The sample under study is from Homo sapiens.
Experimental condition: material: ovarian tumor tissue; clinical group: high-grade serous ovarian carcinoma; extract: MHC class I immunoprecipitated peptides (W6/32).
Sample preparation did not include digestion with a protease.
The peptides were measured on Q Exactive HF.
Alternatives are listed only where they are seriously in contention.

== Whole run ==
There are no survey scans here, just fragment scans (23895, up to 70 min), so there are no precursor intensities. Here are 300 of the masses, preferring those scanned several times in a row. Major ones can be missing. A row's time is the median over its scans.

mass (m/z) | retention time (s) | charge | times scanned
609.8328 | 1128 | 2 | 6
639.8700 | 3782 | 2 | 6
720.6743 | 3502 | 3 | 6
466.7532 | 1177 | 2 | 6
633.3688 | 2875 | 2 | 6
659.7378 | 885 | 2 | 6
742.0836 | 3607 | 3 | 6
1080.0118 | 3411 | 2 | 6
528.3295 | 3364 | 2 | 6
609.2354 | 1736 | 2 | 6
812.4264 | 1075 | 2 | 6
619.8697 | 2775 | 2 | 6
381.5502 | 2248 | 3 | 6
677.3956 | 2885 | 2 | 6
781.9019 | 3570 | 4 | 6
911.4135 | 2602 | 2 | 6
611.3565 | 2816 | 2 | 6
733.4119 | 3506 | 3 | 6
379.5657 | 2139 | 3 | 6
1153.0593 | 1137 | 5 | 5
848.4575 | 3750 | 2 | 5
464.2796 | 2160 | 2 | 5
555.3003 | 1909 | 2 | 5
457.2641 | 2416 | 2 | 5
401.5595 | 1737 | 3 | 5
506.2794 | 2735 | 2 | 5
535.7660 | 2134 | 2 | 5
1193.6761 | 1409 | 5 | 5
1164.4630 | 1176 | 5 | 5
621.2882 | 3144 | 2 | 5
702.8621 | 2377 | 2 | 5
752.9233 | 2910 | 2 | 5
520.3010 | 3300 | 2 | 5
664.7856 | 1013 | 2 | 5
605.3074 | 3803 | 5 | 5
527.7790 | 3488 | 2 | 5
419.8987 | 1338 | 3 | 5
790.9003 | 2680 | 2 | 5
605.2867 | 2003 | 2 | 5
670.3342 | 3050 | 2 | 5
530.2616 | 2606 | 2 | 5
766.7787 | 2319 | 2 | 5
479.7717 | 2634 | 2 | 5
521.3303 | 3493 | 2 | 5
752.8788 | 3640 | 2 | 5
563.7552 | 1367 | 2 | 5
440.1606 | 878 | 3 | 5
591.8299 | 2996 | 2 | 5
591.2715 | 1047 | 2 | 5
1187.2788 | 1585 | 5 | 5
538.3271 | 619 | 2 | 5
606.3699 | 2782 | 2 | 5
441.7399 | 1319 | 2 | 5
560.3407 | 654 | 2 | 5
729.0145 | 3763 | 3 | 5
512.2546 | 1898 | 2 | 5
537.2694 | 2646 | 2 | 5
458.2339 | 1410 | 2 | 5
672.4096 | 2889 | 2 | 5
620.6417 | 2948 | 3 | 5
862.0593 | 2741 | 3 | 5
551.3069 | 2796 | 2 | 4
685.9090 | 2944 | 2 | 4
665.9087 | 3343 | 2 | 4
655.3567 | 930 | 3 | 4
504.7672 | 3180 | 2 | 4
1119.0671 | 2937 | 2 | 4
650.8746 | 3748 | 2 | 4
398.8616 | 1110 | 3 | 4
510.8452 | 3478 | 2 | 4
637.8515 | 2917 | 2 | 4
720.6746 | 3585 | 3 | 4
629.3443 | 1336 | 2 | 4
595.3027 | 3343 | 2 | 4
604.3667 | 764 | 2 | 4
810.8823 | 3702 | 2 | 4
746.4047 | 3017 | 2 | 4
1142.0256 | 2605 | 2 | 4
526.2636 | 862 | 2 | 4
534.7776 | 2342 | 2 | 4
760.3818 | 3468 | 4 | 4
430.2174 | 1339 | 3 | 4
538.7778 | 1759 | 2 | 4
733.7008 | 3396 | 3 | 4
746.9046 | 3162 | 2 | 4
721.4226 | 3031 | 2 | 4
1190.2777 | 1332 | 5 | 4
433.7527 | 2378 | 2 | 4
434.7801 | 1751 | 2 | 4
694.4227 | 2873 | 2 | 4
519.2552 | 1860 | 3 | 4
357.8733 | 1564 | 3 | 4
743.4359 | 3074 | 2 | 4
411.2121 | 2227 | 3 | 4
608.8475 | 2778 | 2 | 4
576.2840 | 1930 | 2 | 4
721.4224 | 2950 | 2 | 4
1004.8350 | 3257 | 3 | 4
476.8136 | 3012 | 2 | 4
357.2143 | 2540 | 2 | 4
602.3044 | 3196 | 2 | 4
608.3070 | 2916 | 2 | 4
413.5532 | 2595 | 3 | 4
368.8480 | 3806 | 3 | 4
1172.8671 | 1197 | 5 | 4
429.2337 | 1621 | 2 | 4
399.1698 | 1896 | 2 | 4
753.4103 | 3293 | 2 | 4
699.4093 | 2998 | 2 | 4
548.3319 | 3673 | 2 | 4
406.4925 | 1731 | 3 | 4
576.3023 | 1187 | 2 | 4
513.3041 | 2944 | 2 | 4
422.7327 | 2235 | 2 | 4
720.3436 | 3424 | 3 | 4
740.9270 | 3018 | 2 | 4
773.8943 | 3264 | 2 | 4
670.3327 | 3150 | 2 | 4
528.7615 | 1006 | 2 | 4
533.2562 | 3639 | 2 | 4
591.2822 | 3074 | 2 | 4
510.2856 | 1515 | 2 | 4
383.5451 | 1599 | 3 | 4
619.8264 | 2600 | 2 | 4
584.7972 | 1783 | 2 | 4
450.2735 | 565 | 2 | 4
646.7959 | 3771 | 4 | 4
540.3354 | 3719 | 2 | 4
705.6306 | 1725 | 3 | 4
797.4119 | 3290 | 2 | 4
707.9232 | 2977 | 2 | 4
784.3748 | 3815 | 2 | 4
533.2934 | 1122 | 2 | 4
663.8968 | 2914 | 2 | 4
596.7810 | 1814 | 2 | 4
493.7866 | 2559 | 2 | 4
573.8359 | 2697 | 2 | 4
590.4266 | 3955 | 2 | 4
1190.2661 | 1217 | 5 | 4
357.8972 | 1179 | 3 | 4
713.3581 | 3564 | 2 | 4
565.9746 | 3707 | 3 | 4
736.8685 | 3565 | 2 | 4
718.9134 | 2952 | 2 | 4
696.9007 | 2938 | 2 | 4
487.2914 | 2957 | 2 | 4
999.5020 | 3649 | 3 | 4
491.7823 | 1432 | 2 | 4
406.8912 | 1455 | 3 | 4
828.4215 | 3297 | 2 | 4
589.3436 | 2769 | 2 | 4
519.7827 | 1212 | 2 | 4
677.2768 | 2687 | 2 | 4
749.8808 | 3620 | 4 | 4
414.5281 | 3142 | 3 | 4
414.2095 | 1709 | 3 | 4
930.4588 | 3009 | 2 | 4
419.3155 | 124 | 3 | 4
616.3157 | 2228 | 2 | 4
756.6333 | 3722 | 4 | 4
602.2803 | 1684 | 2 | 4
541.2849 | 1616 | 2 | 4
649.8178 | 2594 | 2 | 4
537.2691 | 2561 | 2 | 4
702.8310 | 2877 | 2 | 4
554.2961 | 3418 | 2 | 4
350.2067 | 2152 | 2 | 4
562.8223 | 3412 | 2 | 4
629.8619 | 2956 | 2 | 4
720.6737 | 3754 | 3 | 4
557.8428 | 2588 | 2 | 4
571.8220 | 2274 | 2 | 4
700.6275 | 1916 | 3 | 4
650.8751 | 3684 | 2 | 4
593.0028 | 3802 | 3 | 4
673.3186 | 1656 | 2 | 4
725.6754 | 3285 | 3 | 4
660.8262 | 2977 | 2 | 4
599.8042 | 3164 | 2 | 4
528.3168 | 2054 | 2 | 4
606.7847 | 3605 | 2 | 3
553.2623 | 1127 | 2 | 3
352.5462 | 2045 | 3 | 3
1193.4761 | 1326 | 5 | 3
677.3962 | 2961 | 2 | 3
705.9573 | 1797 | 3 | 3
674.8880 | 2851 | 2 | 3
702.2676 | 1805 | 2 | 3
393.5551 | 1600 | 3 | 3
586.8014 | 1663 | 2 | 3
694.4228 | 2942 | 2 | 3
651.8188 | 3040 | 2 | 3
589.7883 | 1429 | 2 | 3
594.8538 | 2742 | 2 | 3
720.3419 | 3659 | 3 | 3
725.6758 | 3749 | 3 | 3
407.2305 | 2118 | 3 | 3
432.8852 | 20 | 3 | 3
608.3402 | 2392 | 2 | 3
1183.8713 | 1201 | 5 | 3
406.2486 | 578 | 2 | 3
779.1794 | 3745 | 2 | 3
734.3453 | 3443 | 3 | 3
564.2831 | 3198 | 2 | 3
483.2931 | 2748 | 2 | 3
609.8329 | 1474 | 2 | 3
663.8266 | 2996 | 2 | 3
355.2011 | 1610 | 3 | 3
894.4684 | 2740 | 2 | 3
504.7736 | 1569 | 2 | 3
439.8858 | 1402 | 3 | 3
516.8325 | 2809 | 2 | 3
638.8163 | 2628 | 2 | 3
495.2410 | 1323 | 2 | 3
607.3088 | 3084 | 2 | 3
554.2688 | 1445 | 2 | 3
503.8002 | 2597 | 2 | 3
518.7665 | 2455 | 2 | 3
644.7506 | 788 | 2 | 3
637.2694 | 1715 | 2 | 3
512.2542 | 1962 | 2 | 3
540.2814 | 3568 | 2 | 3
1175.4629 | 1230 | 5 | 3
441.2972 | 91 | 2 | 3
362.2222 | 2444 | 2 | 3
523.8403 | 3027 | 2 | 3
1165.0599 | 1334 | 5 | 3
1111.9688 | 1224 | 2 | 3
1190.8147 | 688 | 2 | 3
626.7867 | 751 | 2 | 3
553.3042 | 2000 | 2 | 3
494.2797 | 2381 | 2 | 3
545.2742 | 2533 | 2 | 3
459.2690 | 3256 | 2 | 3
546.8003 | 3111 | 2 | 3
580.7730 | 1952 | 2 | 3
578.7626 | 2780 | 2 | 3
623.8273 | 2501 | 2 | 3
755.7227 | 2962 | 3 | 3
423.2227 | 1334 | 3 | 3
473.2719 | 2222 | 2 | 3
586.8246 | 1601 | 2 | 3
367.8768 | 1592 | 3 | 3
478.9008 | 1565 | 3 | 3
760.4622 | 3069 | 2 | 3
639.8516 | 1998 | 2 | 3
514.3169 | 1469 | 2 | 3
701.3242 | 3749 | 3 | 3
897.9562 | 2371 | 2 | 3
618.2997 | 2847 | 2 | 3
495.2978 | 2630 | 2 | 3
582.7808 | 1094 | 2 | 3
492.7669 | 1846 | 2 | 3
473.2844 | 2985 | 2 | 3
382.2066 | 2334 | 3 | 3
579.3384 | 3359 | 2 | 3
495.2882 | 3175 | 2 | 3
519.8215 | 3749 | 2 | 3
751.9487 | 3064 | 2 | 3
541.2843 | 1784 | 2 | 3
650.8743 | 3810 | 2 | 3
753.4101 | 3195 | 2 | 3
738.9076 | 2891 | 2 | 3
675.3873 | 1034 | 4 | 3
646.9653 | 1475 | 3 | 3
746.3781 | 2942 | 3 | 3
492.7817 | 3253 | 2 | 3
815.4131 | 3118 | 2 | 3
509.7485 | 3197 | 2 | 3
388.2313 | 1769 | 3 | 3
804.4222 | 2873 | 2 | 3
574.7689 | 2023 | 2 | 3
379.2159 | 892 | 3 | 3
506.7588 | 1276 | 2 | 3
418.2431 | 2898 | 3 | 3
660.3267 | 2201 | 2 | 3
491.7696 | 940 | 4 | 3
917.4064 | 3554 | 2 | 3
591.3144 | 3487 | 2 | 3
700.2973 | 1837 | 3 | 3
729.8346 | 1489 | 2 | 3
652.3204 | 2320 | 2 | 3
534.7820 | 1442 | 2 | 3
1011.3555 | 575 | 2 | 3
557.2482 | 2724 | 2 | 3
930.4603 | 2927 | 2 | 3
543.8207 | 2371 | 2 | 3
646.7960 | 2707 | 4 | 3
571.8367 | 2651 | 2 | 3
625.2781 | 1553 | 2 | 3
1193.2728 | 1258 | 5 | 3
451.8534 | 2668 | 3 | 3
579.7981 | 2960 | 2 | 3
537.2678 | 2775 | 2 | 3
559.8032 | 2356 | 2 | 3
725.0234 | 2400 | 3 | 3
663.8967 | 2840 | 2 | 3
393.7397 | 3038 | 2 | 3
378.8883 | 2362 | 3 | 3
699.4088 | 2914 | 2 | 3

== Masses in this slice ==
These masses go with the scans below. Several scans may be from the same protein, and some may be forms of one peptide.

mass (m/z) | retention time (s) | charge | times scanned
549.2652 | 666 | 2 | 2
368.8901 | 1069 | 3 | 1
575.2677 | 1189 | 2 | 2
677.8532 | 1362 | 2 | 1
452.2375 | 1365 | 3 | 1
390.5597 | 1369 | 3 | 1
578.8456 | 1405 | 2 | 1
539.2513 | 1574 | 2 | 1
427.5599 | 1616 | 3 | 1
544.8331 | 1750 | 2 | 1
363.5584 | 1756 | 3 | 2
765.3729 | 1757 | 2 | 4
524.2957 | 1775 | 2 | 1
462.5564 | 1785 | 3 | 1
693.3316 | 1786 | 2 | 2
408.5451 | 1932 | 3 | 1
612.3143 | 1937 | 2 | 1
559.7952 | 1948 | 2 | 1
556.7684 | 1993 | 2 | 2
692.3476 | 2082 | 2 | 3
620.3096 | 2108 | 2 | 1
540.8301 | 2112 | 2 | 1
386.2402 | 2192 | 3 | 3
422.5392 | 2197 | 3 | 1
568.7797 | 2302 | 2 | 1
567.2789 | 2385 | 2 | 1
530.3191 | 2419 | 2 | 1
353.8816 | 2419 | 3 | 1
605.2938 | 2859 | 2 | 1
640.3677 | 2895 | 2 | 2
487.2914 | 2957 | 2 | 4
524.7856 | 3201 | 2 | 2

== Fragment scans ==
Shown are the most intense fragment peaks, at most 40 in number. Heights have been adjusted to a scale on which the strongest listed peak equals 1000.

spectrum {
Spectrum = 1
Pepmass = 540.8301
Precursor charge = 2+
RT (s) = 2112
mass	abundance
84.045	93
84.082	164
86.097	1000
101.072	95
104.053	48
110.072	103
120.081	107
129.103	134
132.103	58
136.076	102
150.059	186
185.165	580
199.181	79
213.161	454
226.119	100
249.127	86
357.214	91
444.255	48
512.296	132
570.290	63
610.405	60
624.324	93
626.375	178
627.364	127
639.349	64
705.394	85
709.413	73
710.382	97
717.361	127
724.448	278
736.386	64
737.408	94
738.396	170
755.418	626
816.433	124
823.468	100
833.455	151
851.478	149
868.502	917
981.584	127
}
Best match: VLIQRNPQL
P(correct): 99%
Identified fragments: imm. Q-NH3 = 84.045 | imm. L/I = 86.097 | imm. Q = 101.072 | y1 = 132.103 | a2 = 185.165 | b2 = 213.161 | internal-PQ = 226.119 | y3 = 357.214 | internal-IQRN = 512.296 | b5 = 610.405 | y5 = 627.364 | b6 = 724.448 | y6-NH3 = 738.396 | y6 = 755.418 | y7-NH3 = 851.478 | y7 = 868.502 | y8 = 981.584

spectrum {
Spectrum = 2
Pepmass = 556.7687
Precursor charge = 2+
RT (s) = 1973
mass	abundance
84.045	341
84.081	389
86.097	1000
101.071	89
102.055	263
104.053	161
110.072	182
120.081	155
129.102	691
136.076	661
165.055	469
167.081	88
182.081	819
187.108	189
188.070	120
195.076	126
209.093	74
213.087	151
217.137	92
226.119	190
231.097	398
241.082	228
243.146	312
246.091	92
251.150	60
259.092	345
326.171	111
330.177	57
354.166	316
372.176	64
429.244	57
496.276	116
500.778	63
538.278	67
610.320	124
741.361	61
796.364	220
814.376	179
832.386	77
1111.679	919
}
Best match: EELMNKSVY
P(correct): 99%
Identified fragments: imm. E-H2O = 84.045 | imm. K-NH3 = 84.081 | imm. L/I = 86.097 | a1 = 102.055 | imm. M = 104.053 | imm. Y = 136.076 | y1 = 182.081 | internal-SV = 187.108 | a2 = 231.097 | b2-H2O = 241.082 | internal-NK = 243.146 | internal-MN = 246.091 | b2 = 259.092 | internal-NKS = 330.177 | b3-H2O = 354.166 | b3 = 372.176 | internal-NKSV = 429.244 | y4 = 496.276 | y5 = 610.320 | y6 = 741.361 | b7-H2O = 814.376 | b7 = 832.386

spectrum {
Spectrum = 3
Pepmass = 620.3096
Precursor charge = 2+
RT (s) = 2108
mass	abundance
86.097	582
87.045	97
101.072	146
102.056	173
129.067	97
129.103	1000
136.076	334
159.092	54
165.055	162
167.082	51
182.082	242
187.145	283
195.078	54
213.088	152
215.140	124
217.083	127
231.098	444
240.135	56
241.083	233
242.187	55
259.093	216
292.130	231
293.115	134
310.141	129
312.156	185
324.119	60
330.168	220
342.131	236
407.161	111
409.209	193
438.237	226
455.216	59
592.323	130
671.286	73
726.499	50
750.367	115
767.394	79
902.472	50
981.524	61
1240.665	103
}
Best match: EETLDTIKQY
P(correct): 99%
Identified fragments: imm. L/I = 86.097 | imm. Q = 101.072 | a1 = 102.056 | imm. Y = 136.076 | y1 = 182.082 | internal-TL-CO = 187.145 | internal-TL = 215.140 | internal-DT = 217.083 | a2 = 231.098 | b2-H2O = 241.083 | internal-IK = 242.187 | b2 = 259.093 | y2-H2O = 292.130 | y2-NH3 = 293.115 | y2 = 310.141 | internal-TLD-H2O = 312.156 | internal-TLD = 330.168 | b3-H2O = 342.131 | y3 = 438.237 | b4-H2O = 455.216 | b6-H2O = 671.286 | y6-NH3 = 750.367 | y6 = 767.394 | y8 = 981.524

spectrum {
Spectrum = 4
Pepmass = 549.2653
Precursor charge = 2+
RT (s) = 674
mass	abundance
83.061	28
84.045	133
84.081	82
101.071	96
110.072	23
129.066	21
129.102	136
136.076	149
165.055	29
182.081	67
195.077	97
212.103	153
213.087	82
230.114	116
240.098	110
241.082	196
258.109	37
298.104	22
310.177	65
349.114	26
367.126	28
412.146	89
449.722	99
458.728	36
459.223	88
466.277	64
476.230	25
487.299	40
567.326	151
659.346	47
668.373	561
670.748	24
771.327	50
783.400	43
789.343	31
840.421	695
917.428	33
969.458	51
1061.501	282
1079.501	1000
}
Best match: QEGDTTRKY
P(correct): 99%
Identified fragments: imm. E-H2O = 84.045 | imm. K-NH3 = 84.081 | a1 = 101.071 | imm. Y = 136.076 | y1 = 182.081 | a2 = 230.114 | b2-H2O = 240.098 | b2-NH3 = 241.082 | b2 = 258.109 | b3-NH3 = 298.104 | y2 = 310.177 | b4-H2O = 412.146 | b8-H2O 2+ = 449.722 | b8 2+ = 458.728 | y3 = 466.277 | y8-H2O 2+ = 476.230 | internal-TTRK = 487.299 | y4 = 567.326 | y5 = 668.373 | b7-NH3 = 771.327 | y6 = 783.400 | y7 = 840.421 | y8 = 969.458

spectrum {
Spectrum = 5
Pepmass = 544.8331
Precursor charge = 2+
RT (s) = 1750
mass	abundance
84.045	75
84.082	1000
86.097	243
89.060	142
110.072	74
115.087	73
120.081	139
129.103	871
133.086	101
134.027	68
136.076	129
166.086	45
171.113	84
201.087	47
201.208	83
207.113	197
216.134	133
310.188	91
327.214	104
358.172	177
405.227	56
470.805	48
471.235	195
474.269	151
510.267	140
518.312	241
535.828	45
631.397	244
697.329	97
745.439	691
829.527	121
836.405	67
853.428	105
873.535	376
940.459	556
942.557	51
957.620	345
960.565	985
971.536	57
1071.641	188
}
Best match: KSKNILVRM
P(correct): 99%
Identified fragments: imm. K-NH3 = 84.082 | imm. L/I = 86.097 | b2 = 216.134 | y3 = 405.227 | y4 = 518.312 | precursor-H2O 2+ = 535.828 | y5 = 631.397 | y6 = 745.439 | y7 = 873.535 | y8-H2O = 942.557 | y8 = 960.565

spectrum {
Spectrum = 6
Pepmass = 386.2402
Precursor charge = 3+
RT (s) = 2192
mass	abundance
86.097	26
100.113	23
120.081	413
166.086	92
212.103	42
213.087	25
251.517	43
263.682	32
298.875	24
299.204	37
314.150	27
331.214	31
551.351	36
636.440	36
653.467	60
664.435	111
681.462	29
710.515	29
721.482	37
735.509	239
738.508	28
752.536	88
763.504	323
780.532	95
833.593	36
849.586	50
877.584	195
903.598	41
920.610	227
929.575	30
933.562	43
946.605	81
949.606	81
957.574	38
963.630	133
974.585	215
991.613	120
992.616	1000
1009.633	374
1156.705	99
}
Best match: RVRRLVPNF
P(correct): 99%
Identified fragments: imm. L/I = 86.097 | b2-NH3 2+ = 120.081 | y1 = 166.086 | b4-NH3 = 551.351 | a5 = 653.467 | b5-NH3 = 664.435 | b5 = 681.462 | a6 = 752.536 | b6-NH3 = 763.504 | b6 = 780.532 | a7 = 849.586 | b7 = 877.584 | precursor = 1156.705

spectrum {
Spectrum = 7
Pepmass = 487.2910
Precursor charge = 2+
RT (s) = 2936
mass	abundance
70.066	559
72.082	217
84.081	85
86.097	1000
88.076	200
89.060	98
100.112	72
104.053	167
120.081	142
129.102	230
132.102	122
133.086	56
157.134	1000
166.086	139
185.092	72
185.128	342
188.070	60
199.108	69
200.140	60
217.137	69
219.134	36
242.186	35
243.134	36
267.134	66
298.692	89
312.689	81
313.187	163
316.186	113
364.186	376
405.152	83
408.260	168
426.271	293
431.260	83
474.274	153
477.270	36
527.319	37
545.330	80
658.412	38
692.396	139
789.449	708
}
Best match: ALMLKTPSL
P(correct): 95%
Identified fragments: imm. P = 70.066 | imm. K-NH3 = 84.081 | imm. L/I = 86.097 | imm. M = 104.053 | y1 = 132.102 | a2 = 157.134 | internal-PS = 185.092 | b2 = 185.128 | internal-TP = 199.108 | y2 = 219.134 | internal-LK = 242.186 | y3 = 316.186 | internal-MLKT = 474.274 | y5-H2O = 527.319 | y5 = 545.330 | y6 = 658.412 | y7 = 789.449

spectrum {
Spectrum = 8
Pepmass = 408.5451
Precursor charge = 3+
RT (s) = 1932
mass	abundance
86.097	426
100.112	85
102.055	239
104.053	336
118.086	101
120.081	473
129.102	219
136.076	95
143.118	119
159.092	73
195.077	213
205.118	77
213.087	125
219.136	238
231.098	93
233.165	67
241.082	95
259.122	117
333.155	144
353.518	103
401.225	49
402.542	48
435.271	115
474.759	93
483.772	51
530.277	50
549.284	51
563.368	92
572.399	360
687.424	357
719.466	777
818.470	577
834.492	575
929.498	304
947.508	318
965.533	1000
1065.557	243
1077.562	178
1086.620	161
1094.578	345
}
Best match: EEMDRKLRF
P(correct): 99%
Identified fragments: imm. L/I = 86.097 | a1 = 102.055 | imm. M = 104.053 | imm. F = 120.081 | a2 = 231.098 | b2-H2O = 241.082 | precursor-H2O 3+ = 402.542 | y3 = 435.271 | y7-NH3 2+ = 474.759 | y4 = 563.368 | y5 = 719.466 | y6 = 834.492 | y7 = 965.533 | y8 = 1094.578

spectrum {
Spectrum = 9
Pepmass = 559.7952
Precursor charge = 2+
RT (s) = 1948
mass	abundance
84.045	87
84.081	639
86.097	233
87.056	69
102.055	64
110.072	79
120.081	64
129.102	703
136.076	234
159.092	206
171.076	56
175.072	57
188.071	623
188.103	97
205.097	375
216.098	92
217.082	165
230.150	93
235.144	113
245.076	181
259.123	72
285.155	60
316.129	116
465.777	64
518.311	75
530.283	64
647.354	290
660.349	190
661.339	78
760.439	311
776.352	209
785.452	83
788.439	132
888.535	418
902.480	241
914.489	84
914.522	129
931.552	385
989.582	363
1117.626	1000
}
Best match: KTKAQLDEW
P(correct): 90%
Identified fragments: imm. E-H2O = 84.045 | imm. K-NH3 = 84.081 | imm. L/I = 86.097 | imm. E = 102.055 | imm. W = 159.092 | y1 = 205.097 | b2 = 230.150 | y2-H2O = 316.129 | b7 = 785.452 | b8 = 914.489

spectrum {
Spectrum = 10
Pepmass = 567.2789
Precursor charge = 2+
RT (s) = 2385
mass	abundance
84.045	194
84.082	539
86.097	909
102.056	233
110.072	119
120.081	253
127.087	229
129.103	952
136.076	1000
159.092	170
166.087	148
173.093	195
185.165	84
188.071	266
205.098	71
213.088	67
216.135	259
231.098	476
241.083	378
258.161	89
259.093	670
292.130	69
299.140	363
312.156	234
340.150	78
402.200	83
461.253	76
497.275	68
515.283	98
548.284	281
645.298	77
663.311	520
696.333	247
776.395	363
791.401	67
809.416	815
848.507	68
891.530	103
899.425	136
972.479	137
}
Best match: EEVLDSKAGW
P(correct): 99%
Identified fragments: imm. E-H2O = 84.045 | imm. K-NH3 = 84.082 | imm. L/I = 86.097 | a1 = 102.056 | imm. W = 159.092 | y1 = 205.098 | a2 = 231.098 | b2-H2O = 241.083 | b2 = 259.093 | b3-H2O = 340.150 | internal-DSKA = 402.200 | y4 = 461.253 | y5 = 548.284 | y6-H2O = 645.298 | y6 = 663.311 | y7 = 776.395

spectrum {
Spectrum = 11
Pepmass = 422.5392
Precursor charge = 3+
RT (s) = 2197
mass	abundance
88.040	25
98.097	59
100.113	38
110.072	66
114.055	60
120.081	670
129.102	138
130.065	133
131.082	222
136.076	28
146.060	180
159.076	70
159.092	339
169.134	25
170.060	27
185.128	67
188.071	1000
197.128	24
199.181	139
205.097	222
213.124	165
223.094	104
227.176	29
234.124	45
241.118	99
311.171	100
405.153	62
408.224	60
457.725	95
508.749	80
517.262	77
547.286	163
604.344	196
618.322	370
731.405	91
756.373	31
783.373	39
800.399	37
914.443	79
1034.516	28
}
Best match: SAKRNENNFW
P(correct): 90%
Identified fragments: imm. F = 120.081 | a2 = 131.082 | b2 = 159.076 | imm. W = 159.092 | y1 = 205.097 | b8 2+ = 457.725 | b7-NH3 = 783.373 | b7 = 800.399 | b8 = 914.443

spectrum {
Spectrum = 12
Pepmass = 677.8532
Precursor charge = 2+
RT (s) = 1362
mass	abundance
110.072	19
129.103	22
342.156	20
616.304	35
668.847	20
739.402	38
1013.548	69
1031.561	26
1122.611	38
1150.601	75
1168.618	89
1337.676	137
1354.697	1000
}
Best match: KSREDQLRHW
P(correct): 90%
Identified fragments: imm. H = 110.072 | y2 = 342.156 | b5 = 616.304 | precursor-H2O 2+ = 668.847 | y5 = 739.402 | b8 = 1013.548 | a9 = 1122.611 | b9 = 1150.601 | precursor = 1354.697

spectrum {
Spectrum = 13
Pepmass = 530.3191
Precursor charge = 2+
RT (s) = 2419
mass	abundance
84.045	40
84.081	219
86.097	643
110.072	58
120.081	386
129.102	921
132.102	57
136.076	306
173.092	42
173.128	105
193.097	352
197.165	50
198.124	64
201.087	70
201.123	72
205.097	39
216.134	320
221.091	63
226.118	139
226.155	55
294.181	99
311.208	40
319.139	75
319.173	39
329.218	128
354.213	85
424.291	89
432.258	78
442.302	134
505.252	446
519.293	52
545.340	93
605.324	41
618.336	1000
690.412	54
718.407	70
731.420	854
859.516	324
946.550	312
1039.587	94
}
Best match: ISKILGSRW
P(correct): 99%
Identified fragments: imm. K-NH3 = 84.081 | imm. L/I = 86.097 | a2 = 173.128 | internal-SK-H2O = 198.124 | b2 = 201.123 | y1 = 205.097 | internal-SK = 216.134 | b3-H2O = 311.208 | b3 = 329.218 | b4-H2O = 424.291 | b4 = 442.302 | y4 = 505.252 | y5 = 618.336 | y6 = 731.420 | y7 = 859.516 | y8 = 946.550

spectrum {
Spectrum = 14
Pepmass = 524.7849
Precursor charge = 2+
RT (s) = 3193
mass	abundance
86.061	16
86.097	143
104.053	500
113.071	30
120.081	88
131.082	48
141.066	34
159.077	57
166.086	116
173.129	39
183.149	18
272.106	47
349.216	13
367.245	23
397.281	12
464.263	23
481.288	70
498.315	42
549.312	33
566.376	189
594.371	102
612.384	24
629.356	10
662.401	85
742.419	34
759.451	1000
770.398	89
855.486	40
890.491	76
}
Best match: GTMPLRNIF
P(correct): 99%
Identified fragments: imm. L/I = 86.097 | imm. M = 104.053 | imm. F = 120.081 | a2 = 131.082 | b2-H2O = 141.066 | b2 = 159.077 | y1 = 166.086 | b3-H2O = 272.106 | internal-PLR = 367.245 | internal-PLRN = 481.288 | y4 = 549.312 | internal-PLRNI = 594.371 | y5 = 662.401 | y6-NH3 = 742.419 | y6 = 759.451 | b7 = 770.398 | y7 = 890.491

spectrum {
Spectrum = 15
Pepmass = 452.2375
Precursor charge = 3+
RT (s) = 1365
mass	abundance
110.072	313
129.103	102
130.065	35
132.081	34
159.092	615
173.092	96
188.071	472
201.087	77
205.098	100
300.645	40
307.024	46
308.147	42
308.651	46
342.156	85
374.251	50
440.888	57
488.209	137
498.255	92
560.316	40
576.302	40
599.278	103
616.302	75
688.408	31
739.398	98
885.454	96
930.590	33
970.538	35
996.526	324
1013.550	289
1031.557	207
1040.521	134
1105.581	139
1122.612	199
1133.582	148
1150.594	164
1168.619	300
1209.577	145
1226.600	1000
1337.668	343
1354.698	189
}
The same neutral mass as scan 12, at another charge and at about the same time. The peaks in common include scan 12's b5, b8, b9, y2 and y5.
Best match: KSREDQLRHW
P(correct): 99%
Identified fragments: imm. H = 110.072 | imm. W = 159.092 | y1 = 205.098 | b5 2+ = 308.651 | y2 = 342.156 | internal-SRED = 488.209 | y3 = 498.255 | b5-NH3 = 599.278 | b5 = 616.302 | y5 = 739.398 | b8-NH3 = 996.526 | b8 = 1013.550 | a9 = 1122.612 | b9-NH3 = 1133.582 | b9 = 1150.594 | y9-NH3 = 1209.577 | y9 = 1226.600 | precursor = 1354.698

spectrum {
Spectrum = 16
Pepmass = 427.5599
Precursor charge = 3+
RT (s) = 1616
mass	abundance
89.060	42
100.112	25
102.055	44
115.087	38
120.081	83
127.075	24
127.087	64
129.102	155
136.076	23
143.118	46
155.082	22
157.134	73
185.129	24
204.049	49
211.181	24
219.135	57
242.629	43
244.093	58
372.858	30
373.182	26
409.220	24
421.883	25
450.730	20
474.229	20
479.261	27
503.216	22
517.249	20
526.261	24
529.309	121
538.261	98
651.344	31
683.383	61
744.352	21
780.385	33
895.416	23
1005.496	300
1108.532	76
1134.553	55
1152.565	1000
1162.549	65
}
Best match: KTRDELERSF
P(correct): 99%
Identified fragments: imm. E = 102.055 | imm. F = 120.081 | b4-NH3 2+ = 242.629 | internal-TRD = 373.182 | y3 = 409.220 | precursor-NH3 3+ = 421.883 | y8 2+ = 526.261 | y4 = 538.261 | y5 = 651.344 | y6 = 780.385 | y7 = 895.416 | y9-H2O = 1134.553 | y9 = 1152.565

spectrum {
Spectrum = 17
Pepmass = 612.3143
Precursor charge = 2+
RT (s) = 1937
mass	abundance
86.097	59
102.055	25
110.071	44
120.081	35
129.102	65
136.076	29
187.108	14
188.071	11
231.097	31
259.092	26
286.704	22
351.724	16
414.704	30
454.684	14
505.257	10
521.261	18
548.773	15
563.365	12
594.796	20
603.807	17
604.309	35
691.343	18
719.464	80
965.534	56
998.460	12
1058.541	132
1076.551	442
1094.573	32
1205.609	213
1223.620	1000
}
The same neutral mass as scan 8, at another charge and at about the same time. Recurring here: that scan's y4, y5, y7 and y8.
Best match: EEMDRKLRF
P(correct): 99%
Identified fragments: imm. L/I = 86.097 | a1 = 102.055 | imm. F = 120.081 | a2 = 231.097 | b2 = 259.092 | y5-NH3 2+ = 351.724 | b8-NH3 2+ = 521.261 | y4 = 563.365 | precursor-NH3 2+ = 603.807 | y5 = 719.464 | y7 = 965.534 | b8 = 1058.541 | y8-H2O = 1076.551 | y8 = 1094.573 | precursor = 1223.620

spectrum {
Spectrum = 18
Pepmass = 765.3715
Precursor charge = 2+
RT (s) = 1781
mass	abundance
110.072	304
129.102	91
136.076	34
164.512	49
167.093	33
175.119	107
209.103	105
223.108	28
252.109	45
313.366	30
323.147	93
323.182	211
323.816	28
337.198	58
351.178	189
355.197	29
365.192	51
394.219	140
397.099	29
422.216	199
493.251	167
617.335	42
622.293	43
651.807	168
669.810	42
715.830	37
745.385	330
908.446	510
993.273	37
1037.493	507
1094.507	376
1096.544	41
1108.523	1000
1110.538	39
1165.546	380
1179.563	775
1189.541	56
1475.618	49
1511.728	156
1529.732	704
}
Best match: VGGHAAEYGAEALER
P(correct): 95%
Identified fragments: imm. H = 110.072 | a2 = 129.102 | imm. Y = 136.076 | y1 = 175.119 | internal-HA = 209.103 | internal-GGH = 252.109 | internal-GGHA = 323.147 | a4 = 323.182 | b4 = 351.178 | a5 = 394.219 | b5 = 422.216 | b6 = 493.251 | b7 = 622.293 | y14 2+ = 715.830 | y7 = 745.385 | y8 = 908.446 | y9 = 1037.493 | y10 = 1108.523 | y11 = 1179.563 | precursor = 1529.732

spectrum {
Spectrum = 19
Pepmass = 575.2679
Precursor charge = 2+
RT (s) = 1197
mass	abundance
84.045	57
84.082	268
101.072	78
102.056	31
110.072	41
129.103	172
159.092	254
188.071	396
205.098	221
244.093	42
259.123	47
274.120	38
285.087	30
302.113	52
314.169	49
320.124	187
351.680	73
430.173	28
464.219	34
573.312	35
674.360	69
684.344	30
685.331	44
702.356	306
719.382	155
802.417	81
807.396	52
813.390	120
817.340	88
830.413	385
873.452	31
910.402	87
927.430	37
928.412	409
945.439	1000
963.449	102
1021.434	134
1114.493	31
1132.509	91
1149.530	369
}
Best match: KSRGSGEQDW
P(correct): 99%
Identified fragments: imm. E-H2O = 84.045 | imm. K-NH3 = 84.082 | imm. Q = 101.072 | imm. E = 102.056 | imm. W = 159.092 | y1 = 205.098 | internal-QD = 244.093 | y2-H2O = 302.113 | y2 = 320.124 | b7 2+ = 351.680 | y3-H2O = 430.173 | b9-H2O 2+ = 464.219 | b6 = 573.312 | a7 = 674.360 | b7-H2O = 684.344 | b7-NH3 = 685.331 | b7 = 702.356 | a8 = 802.417 | b8-NH3 = 813.390 | b8 = 830.413 | b9-H2O = 927.430 | b9-NH3 = 928.412 | b9 = 945.439 | y9 = 1021.434 | precursor = 1149.530

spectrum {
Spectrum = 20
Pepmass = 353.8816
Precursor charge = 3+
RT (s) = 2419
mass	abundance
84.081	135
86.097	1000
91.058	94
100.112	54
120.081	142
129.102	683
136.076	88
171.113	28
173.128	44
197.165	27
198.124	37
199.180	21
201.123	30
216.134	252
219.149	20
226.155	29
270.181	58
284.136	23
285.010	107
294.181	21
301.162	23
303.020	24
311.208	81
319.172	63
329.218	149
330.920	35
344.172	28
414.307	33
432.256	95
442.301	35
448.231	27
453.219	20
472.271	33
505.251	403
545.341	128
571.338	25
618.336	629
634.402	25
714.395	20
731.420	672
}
Same neutral mass as scan 13, at another charge and at about the same time. The peaks in common include scan 13's b2, b3, b4, y4, y5 and y6.
Best match: ISKILGSRW
P(correct): 99%
Identified fragments: imm. K-NH3 = 84.081 | imm. L/I = 86.097 | internal-LG = 171.113 | a2 = 173.128 | internal-SK-H2O = 198.124 | b2 = 201.123 | internal-SK = 216.134 | y5-NH3 2+ = 301.162 | b3-H2O = 311.208 | b3 = 329.218 | y2-NH3 = 344.172 | a4 = 414.307 | b4 = 442.301 | y3 = 448.231 | y4 = 505.251 | y5 = 618.336 | y6-NH3 = 714.395 | y6 = 731.420

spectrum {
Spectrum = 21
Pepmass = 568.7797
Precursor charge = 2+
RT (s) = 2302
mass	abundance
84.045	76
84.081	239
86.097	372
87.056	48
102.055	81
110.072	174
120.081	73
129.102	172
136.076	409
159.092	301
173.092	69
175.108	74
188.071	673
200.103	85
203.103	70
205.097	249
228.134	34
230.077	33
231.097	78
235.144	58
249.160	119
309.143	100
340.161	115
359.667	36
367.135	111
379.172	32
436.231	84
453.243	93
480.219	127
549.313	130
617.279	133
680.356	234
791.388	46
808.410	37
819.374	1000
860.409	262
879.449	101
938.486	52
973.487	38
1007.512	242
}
Best match: TTHLHNDLW
P(correct): 99%
Identified fragments: imm. L/I = 86.097 | imm. N = 87.056 | imm. H = 110.072 | imm. W = 159.092 | a2 = 175.108 | b2 = 203.103 | y1 = 205.097 | b3 = 340.161 | internal-HND = 367.135 | b4 = 453.243 | internal-LHND = 480.219 | b7 = 819.374

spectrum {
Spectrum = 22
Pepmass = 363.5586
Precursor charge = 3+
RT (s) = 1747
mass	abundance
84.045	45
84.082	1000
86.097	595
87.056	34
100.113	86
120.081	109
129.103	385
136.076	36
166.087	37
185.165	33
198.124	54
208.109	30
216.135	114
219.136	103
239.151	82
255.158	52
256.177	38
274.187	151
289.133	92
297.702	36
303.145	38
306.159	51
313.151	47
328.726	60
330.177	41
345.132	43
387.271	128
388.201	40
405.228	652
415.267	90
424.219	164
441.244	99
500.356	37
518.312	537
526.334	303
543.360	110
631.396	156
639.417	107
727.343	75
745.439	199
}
The same neutral mass as scan 5, in a different charge state and at about the same time. Recurring here: scan 5's b2, y3, y4, y5 and y6.
Best match: KSKNILVRM
P(correct): 99%
Identified fragments: imm. K-NH3 = 84.082 | imm. L/I = 86.097 | imm. N = 87.056 | b2-H2O = 198.124 | b2 = 216.135 | internal-VR = 256.177 | y2-NH3 = 289.133 | y2 = 306.159 | internal-SKN = 330.177 | y3-NH3 = 388.201 | y3 = 405.228 | b4-NH3 = 441.244 | y4 = 518.312 | y5 = 631.396 | y6 = 745.439

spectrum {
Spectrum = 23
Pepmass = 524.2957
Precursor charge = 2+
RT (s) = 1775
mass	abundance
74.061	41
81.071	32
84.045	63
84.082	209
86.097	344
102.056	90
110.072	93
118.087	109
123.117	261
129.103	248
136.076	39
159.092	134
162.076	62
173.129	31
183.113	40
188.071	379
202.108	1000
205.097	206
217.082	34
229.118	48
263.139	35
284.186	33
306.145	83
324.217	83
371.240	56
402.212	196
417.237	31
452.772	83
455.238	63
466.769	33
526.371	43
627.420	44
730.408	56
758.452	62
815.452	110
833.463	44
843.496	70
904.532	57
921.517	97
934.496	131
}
Best match: LGKKVTDTW
P(correct): 99%
Identified fragments: imm. T = 74.061 | imm. K-NH3 = 84.082 | imm. L/I = 86.097 | imm. W = 159.092 | y1 = 205.097 | y2 = 306.145 | b5 = 526.371 | b6 = 627.420 | b8 = 843.496 | y8 = 934.496

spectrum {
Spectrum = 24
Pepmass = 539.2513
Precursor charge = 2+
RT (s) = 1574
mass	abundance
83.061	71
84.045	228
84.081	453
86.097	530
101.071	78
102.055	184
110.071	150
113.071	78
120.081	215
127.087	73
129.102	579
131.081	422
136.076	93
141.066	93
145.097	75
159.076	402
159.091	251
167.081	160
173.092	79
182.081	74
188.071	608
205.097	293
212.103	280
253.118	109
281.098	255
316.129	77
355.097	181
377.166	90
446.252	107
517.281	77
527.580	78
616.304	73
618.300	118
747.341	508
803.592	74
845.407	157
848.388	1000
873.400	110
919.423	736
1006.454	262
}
Best match: ASATERQEW
P(correct): 99%
Identified fragments: imm. E-H2O = 84.045 | imm. Q = 101.071 | imm. E = 102.055 | a2 = 131.081 | b2-H2O = 141.066 | internal-AT-CO = 145.097 | b2 = 159.076 | imm. W = 159.091 | internal-AT = 173.092 | y1 = 205.097 | b3-H2O = 212.103 | y2-H2O = 316.129 | b6 = 616.304 | y4 = 618.300 | y5 = 747.341 | a8 = 845.407 | y6 = 848.388 | b8 = 873.400 | y7 = 919.423 | y8 = 1006.454

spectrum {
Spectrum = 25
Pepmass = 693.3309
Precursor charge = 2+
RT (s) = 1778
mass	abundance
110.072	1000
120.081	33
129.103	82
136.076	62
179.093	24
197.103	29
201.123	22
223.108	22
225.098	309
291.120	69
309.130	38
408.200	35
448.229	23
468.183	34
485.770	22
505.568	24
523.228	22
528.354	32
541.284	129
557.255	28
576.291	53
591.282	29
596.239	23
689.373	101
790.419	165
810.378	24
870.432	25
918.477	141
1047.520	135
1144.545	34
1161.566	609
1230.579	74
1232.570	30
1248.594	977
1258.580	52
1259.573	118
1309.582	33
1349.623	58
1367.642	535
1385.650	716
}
Best match: HSNEQTLQRSW
P(correct): 99%
Identified fragments: imm. H = 110.072 | a2 = 197.103 | b2 = 225.098 | y3 = 448.229 | b4 = 468.183 | y4 = 576.291 | b10 2+ = 591.282 | b5 = 596.239 | y5 = 689.373 | y6 = 790.419 | b7 = 810.378 | y7 = 918.477 | y8 = 1047.520 | y9-NH3 = 1144.545 | y9 = 1161.566 | y10-H2O = 1230.579 | y10 = 1248.594 | precursor = 1385.650

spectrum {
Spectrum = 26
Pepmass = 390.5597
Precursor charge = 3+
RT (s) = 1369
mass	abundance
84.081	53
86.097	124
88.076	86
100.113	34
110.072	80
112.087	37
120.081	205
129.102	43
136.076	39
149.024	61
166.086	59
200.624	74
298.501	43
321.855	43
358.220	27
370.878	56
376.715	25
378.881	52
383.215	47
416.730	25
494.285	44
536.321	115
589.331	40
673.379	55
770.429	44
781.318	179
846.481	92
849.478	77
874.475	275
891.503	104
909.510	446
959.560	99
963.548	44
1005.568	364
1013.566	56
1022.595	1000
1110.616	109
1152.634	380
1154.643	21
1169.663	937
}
Best match: RSRPHTRLF
P(correct): 99%
Identified fragments: imm. L/I = 86.097 | imm. H = 110.072 | imm. R-NH3 = 112.087 | imm. F = 120.081 | y1 = 166.086 | b3 2+ = 200.624 | y6-H2O 2+ = 376.715 | b3-NH3 = 383.215 | b8-NH3 2+ = 494.285 | y4 = 536.321 | y5 = 673.379 | y6 = 770.429 | b7-NH3 = 874.475 | b7 = 891.503 | y7-NH3 = 909.510 | y8 = 1013.566 | precursor = 1169.663

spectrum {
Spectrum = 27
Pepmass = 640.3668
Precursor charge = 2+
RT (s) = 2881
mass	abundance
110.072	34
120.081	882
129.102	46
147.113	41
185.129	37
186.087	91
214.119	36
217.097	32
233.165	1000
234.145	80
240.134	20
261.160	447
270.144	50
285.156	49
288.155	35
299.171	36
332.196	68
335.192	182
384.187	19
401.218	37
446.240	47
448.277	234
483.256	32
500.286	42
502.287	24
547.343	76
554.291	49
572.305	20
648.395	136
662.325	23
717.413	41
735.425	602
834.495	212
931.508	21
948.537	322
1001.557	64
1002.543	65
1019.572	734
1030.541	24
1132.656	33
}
Best match: FLANVSTVLTSK
P(correct): 99%
Identified fragments: imm. F = 120.081 | y1-H2O = 129.102 | y1 = 147.113 | internal-LA = 185.129 | internal-AN = 186.087 | internal-NV = 214.119 | a2 = 233.165 | y2 = 234.145 | b2 = 261.160 | internal-VST-H2O = 270.144 | internal-ANV = 285.156 | internal-VST = 288.155 | internal-LAN = 299.171 | b3 = 332.196 | y3 = 335.192 | b4 = 446.240 | y4 = 448.277 | y5 = 547.343 | y6 = 648.395 | y7-H2O = 717.413 | y7 = 735.425 | y8 = 834.495 | y9-NH3 = 931.508 | y9 = 948.537 | y10-H2O = 1001.557 | y10-NH3 = 1002.543 | y10 = 1019.572 | y11 = 1132.656

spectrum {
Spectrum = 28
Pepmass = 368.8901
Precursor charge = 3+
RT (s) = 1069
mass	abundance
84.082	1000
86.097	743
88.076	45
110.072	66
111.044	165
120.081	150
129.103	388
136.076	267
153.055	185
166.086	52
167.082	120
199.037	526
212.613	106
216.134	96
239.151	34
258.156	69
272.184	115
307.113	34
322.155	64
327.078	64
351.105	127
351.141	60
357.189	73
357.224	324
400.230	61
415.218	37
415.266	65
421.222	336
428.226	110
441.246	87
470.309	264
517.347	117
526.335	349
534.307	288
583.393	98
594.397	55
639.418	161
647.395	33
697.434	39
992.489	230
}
Compared with scan 22, this peptide measures about 15.99 Da heavier. The peaks in common include scan 22's b2. Shifted by that mass: scan 22's y2 to 322.155, y3 to 421.222, y4 to 534.307, y5 to 647.395.
Best match: KSKNILVRM(+15.99)
P(correct): 99%
Identified fragments: imm. K-NH3 = 84.082 | imm. L/I = 86.097 | b2 = 216.134 | y2-CH4SO = 258.156 | y2 = 322.155 | y3-CH4SO = 357.224 | y3 = 421.222 | b4-NH3 = 441.246 | b8 2+ = 470.309 | y4 = 534.307 | y5-CH4SO = 583.393 | y5 = 647.395 | y6-CH4SO = 697.434

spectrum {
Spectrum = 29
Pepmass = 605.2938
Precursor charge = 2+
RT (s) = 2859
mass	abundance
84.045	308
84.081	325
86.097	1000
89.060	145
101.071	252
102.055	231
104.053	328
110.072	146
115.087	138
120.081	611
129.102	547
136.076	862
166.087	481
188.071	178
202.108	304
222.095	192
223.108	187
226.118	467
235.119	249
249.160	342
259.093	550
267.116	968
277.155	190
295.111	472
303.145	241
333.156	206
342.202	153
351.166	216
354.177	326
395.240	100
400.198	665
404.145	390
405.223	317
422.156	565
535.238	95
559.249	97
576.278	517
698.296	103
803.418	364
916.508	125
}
Best match: EEYLVPQQGF
P(correct): 99%
Identified fragments: imm. E-H2O = 84.045 | imm. L/I = 86.097 | imm. Q = 101.071 | a1 = 102.055 | imm. F = 120.081 | imm. Y = 136.076 | y1 = 166.087 | y2 = 223.108 | internal-PQ = 226.118 | internal-YL-CO = 249.160 | b2 = 259.093 | internal-YL = 277.155 | y3-H2O = 333.156 | y3 = 351.166 | internal-PQQ = 354.177 | b3-H2O = 404.145 | b3 = 422.156 | b4 = 535.238 | y5-NH3 = 559.249 | y5 = 576.278

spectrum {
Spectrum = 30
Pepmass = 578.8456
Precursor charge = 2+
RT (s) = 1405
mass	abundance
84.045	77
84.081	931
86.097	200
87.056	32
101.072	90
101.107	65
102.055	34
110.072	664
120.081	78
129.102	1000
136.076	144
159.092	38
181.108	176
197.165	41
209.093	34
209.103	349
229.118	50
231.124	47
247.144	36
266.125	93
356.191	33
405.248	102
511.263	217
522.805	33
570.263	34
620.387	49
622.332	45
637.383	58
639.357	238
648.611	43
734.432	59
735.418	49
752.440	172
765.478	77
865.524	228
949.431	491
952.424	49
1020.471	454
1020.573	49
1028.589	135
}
Best match: KYLIKHQNI
P(correct): 99%
Identified fragments: imm. Q-NH3 = 84.045 | imm. K-NH3 = 84.081 | imm. L/I = 86.097 | imm. N = 87.056 | imm. Q = 101.072 | a1 = 101.107 | imm. H = 110.072 | imm. Y = 136.076 | y2-NH3 = 229.118 | y3-H2O = 356.191 | b3 = 405.248 | y4 = 511.263 | y5-NH3 = 622.332 | y5 = 639.357 | y6-NH3 = 735.418 | y6 = 752.440 | b6-H2O = 765.478 | y7 = 865.524 | y8 = 1028.589

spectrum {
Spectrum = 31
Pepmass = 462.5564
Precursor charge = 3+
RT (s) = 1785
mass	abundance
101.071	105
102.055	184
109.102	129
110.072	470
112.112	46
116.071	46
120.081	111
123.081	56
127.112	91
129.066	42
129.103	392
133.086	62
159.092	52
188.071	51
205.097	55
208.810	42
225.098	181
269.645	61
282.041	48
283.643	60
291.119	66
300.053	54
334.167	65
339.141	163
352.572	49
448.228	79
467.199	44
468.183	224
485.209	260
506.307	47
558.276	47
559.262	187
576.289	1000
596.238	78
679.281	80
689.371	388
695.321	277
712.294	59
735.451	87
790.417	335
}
Same neutral mass as scan 25, at another charge and at about the same time. Shared peaks include scan 25's b2, b4, b5, y3, y4, y5 and y6.
Best match: HSNEQTLQRSW
P(correct): 99%
Identified fragments: imm. Q = 101.071 | imm. E = 102.055 | imm. H = 110.072 | imm. W = 159.092 | y1 = 205.097 | b2 = 225.098 | b3 = 339.141 | y3 = 448.228 | b4 = 468.183 | y4-H2O = 558.276 | y4-NH3 = 559.262 | y4 = 576.289 | b5 = 596.238 | b6-H2O = 679.281 | y5 = 689.371 | y6 = 790.417

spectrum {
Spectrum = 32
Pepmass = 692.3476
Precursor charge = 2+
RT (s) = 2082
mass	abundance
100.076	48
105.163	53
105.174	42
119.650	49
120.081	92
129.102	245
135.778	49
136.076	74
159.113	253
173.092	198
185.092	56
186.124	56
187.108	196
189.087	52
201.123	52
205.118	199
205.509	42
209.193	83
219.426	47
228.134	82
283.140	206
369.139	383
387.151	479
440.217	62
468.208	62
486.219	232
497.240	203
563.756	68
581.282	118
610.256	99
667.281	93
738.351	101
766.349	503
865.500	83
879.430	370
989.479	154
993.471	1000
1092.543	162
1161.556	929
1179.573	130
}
Best match: unknown

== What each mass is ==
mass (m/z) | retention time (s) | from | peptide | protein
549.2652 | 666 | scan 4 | QEGDTTRKY | NCOA2
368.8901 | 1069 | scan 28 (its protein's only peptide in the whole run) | KSKNILVRM(+15.99) | MRPL33 (rests on one peptide)
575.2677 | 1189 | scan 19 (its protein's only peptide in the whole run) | KSRGSGEQDW | IRF2BP2 (rests on one peptide)
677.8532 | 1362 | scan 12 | KSREDQLRHW | GRHL1
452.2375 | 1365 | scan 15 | KSREDQLRHW | GRHL1
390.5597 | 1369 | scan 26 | RSRPHTRLF | PARP4
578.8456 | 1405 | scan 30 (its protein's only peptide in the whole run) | KYLIKHQNI | ZNF146 (rests on one peptide)
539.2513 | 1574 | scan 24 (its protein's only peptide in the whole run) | ASATERQEW | PLEKHF1 (rests on one peptide)
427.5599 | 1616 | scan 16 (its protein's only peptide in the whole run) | KTRDELERSF | TSPAN31 (rests on one peptide)
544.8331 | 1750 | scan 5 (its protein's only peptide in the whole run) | KSKNILVRM | MRPL33 (rests on one peptide)
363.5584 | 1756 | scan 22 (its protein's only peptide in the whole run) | KSKNILVRM | MRPL33 (rests on one peptide)
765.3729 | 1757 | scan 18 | VGGHAAEYGAEALER | HBA of Bos taurus (or a close relative), a contaminant
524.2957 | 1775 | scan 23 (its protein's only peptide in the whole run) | LGKKVTDTW | IQCA1 (rests on one peptide)
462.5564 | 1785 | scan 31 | HSNEQTLQRSW | STYXL1
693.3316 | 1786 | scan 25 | HSNEQTLQRSW | STYXL1
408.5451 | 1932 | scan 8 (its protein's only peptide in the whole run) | EEMDRKLRF | ATP6V0A1 (rests on one peptide)
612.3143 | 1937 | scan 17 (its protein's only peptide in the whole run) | EEMDRKLRF | ATP6V0A1 (rests on one peptide)
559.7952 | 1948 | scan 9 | KTKAQLDEW | RBM25
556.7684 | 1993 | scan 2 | EELMNKSVY | NCOA2
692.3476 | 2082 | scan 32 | unlabelled | -
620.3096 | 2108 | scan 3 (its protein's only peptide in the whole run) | EETLDTIKQY | DDX19A (or a close relative) (rests on one peptide)
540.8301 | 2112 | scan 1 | VLIQRNPQL | ERBB2
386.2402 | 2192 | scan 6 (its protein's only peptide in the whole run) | RVRRLVPNF | BEX4 (rests on one peptide)
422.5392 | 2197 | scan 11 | SAKRNENNFW | PNRC1
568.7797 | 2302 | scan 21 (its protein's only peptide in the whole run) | TTHLHNDLW | PLOD1 (rests on one peptide)
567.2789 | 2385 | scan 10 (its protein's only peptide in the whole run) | EEVLDSKAGW | RAI1 (rests on one peptide)
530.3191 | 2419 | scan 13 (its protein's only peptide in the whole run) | ISKILGSRW | SOX13 (or a close relative) (rests on one peptide)
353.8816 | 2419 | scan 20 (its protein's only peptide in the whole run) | ISKILGSRW | SOX13 (or a close relative) (rests on one peptide)
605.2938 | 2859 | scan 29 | EEYLVPQQGF | ERBB2
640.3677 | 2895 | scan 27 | FLANVSTVLTSK | HBA of Bos taurus (or a close relative), a contaminant
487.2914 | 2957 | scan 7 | ALMLKTPSL | GRHL1
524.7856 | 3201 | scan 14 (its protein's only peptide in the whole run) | GTMPLRNIF | TECR (rests on one peptide)

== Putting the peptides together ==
- Scans 1 and 29: 2 peptides of Receptor tyrosine-protein kinase erbB-2 (ERBB2, P04626). These scans cover residues 153-161 and 1021-1030 of its 1255 residues.
- Scans 2 and 4: 2 peptides of Nuclear receptor coactivator 2 (NCOA2, Q15596). These scans cover residues 152-160 and 1455-1463 of its 1464 residues.
- Scans 7, 12 and 15: 2 peptides of Grainyhead-like protein 1 homolog (GRHL1, Q9NZI5). These scans cover residues 312-321 and 545-553 of its 618 residues.
- Scans 18 and 27: 2 peptides of Hemoglobin subunit alpha (HBA, P01966, Bos taurus), a common contaminant. These scans cover residues 18-32 and 129-140 of its 142 residues.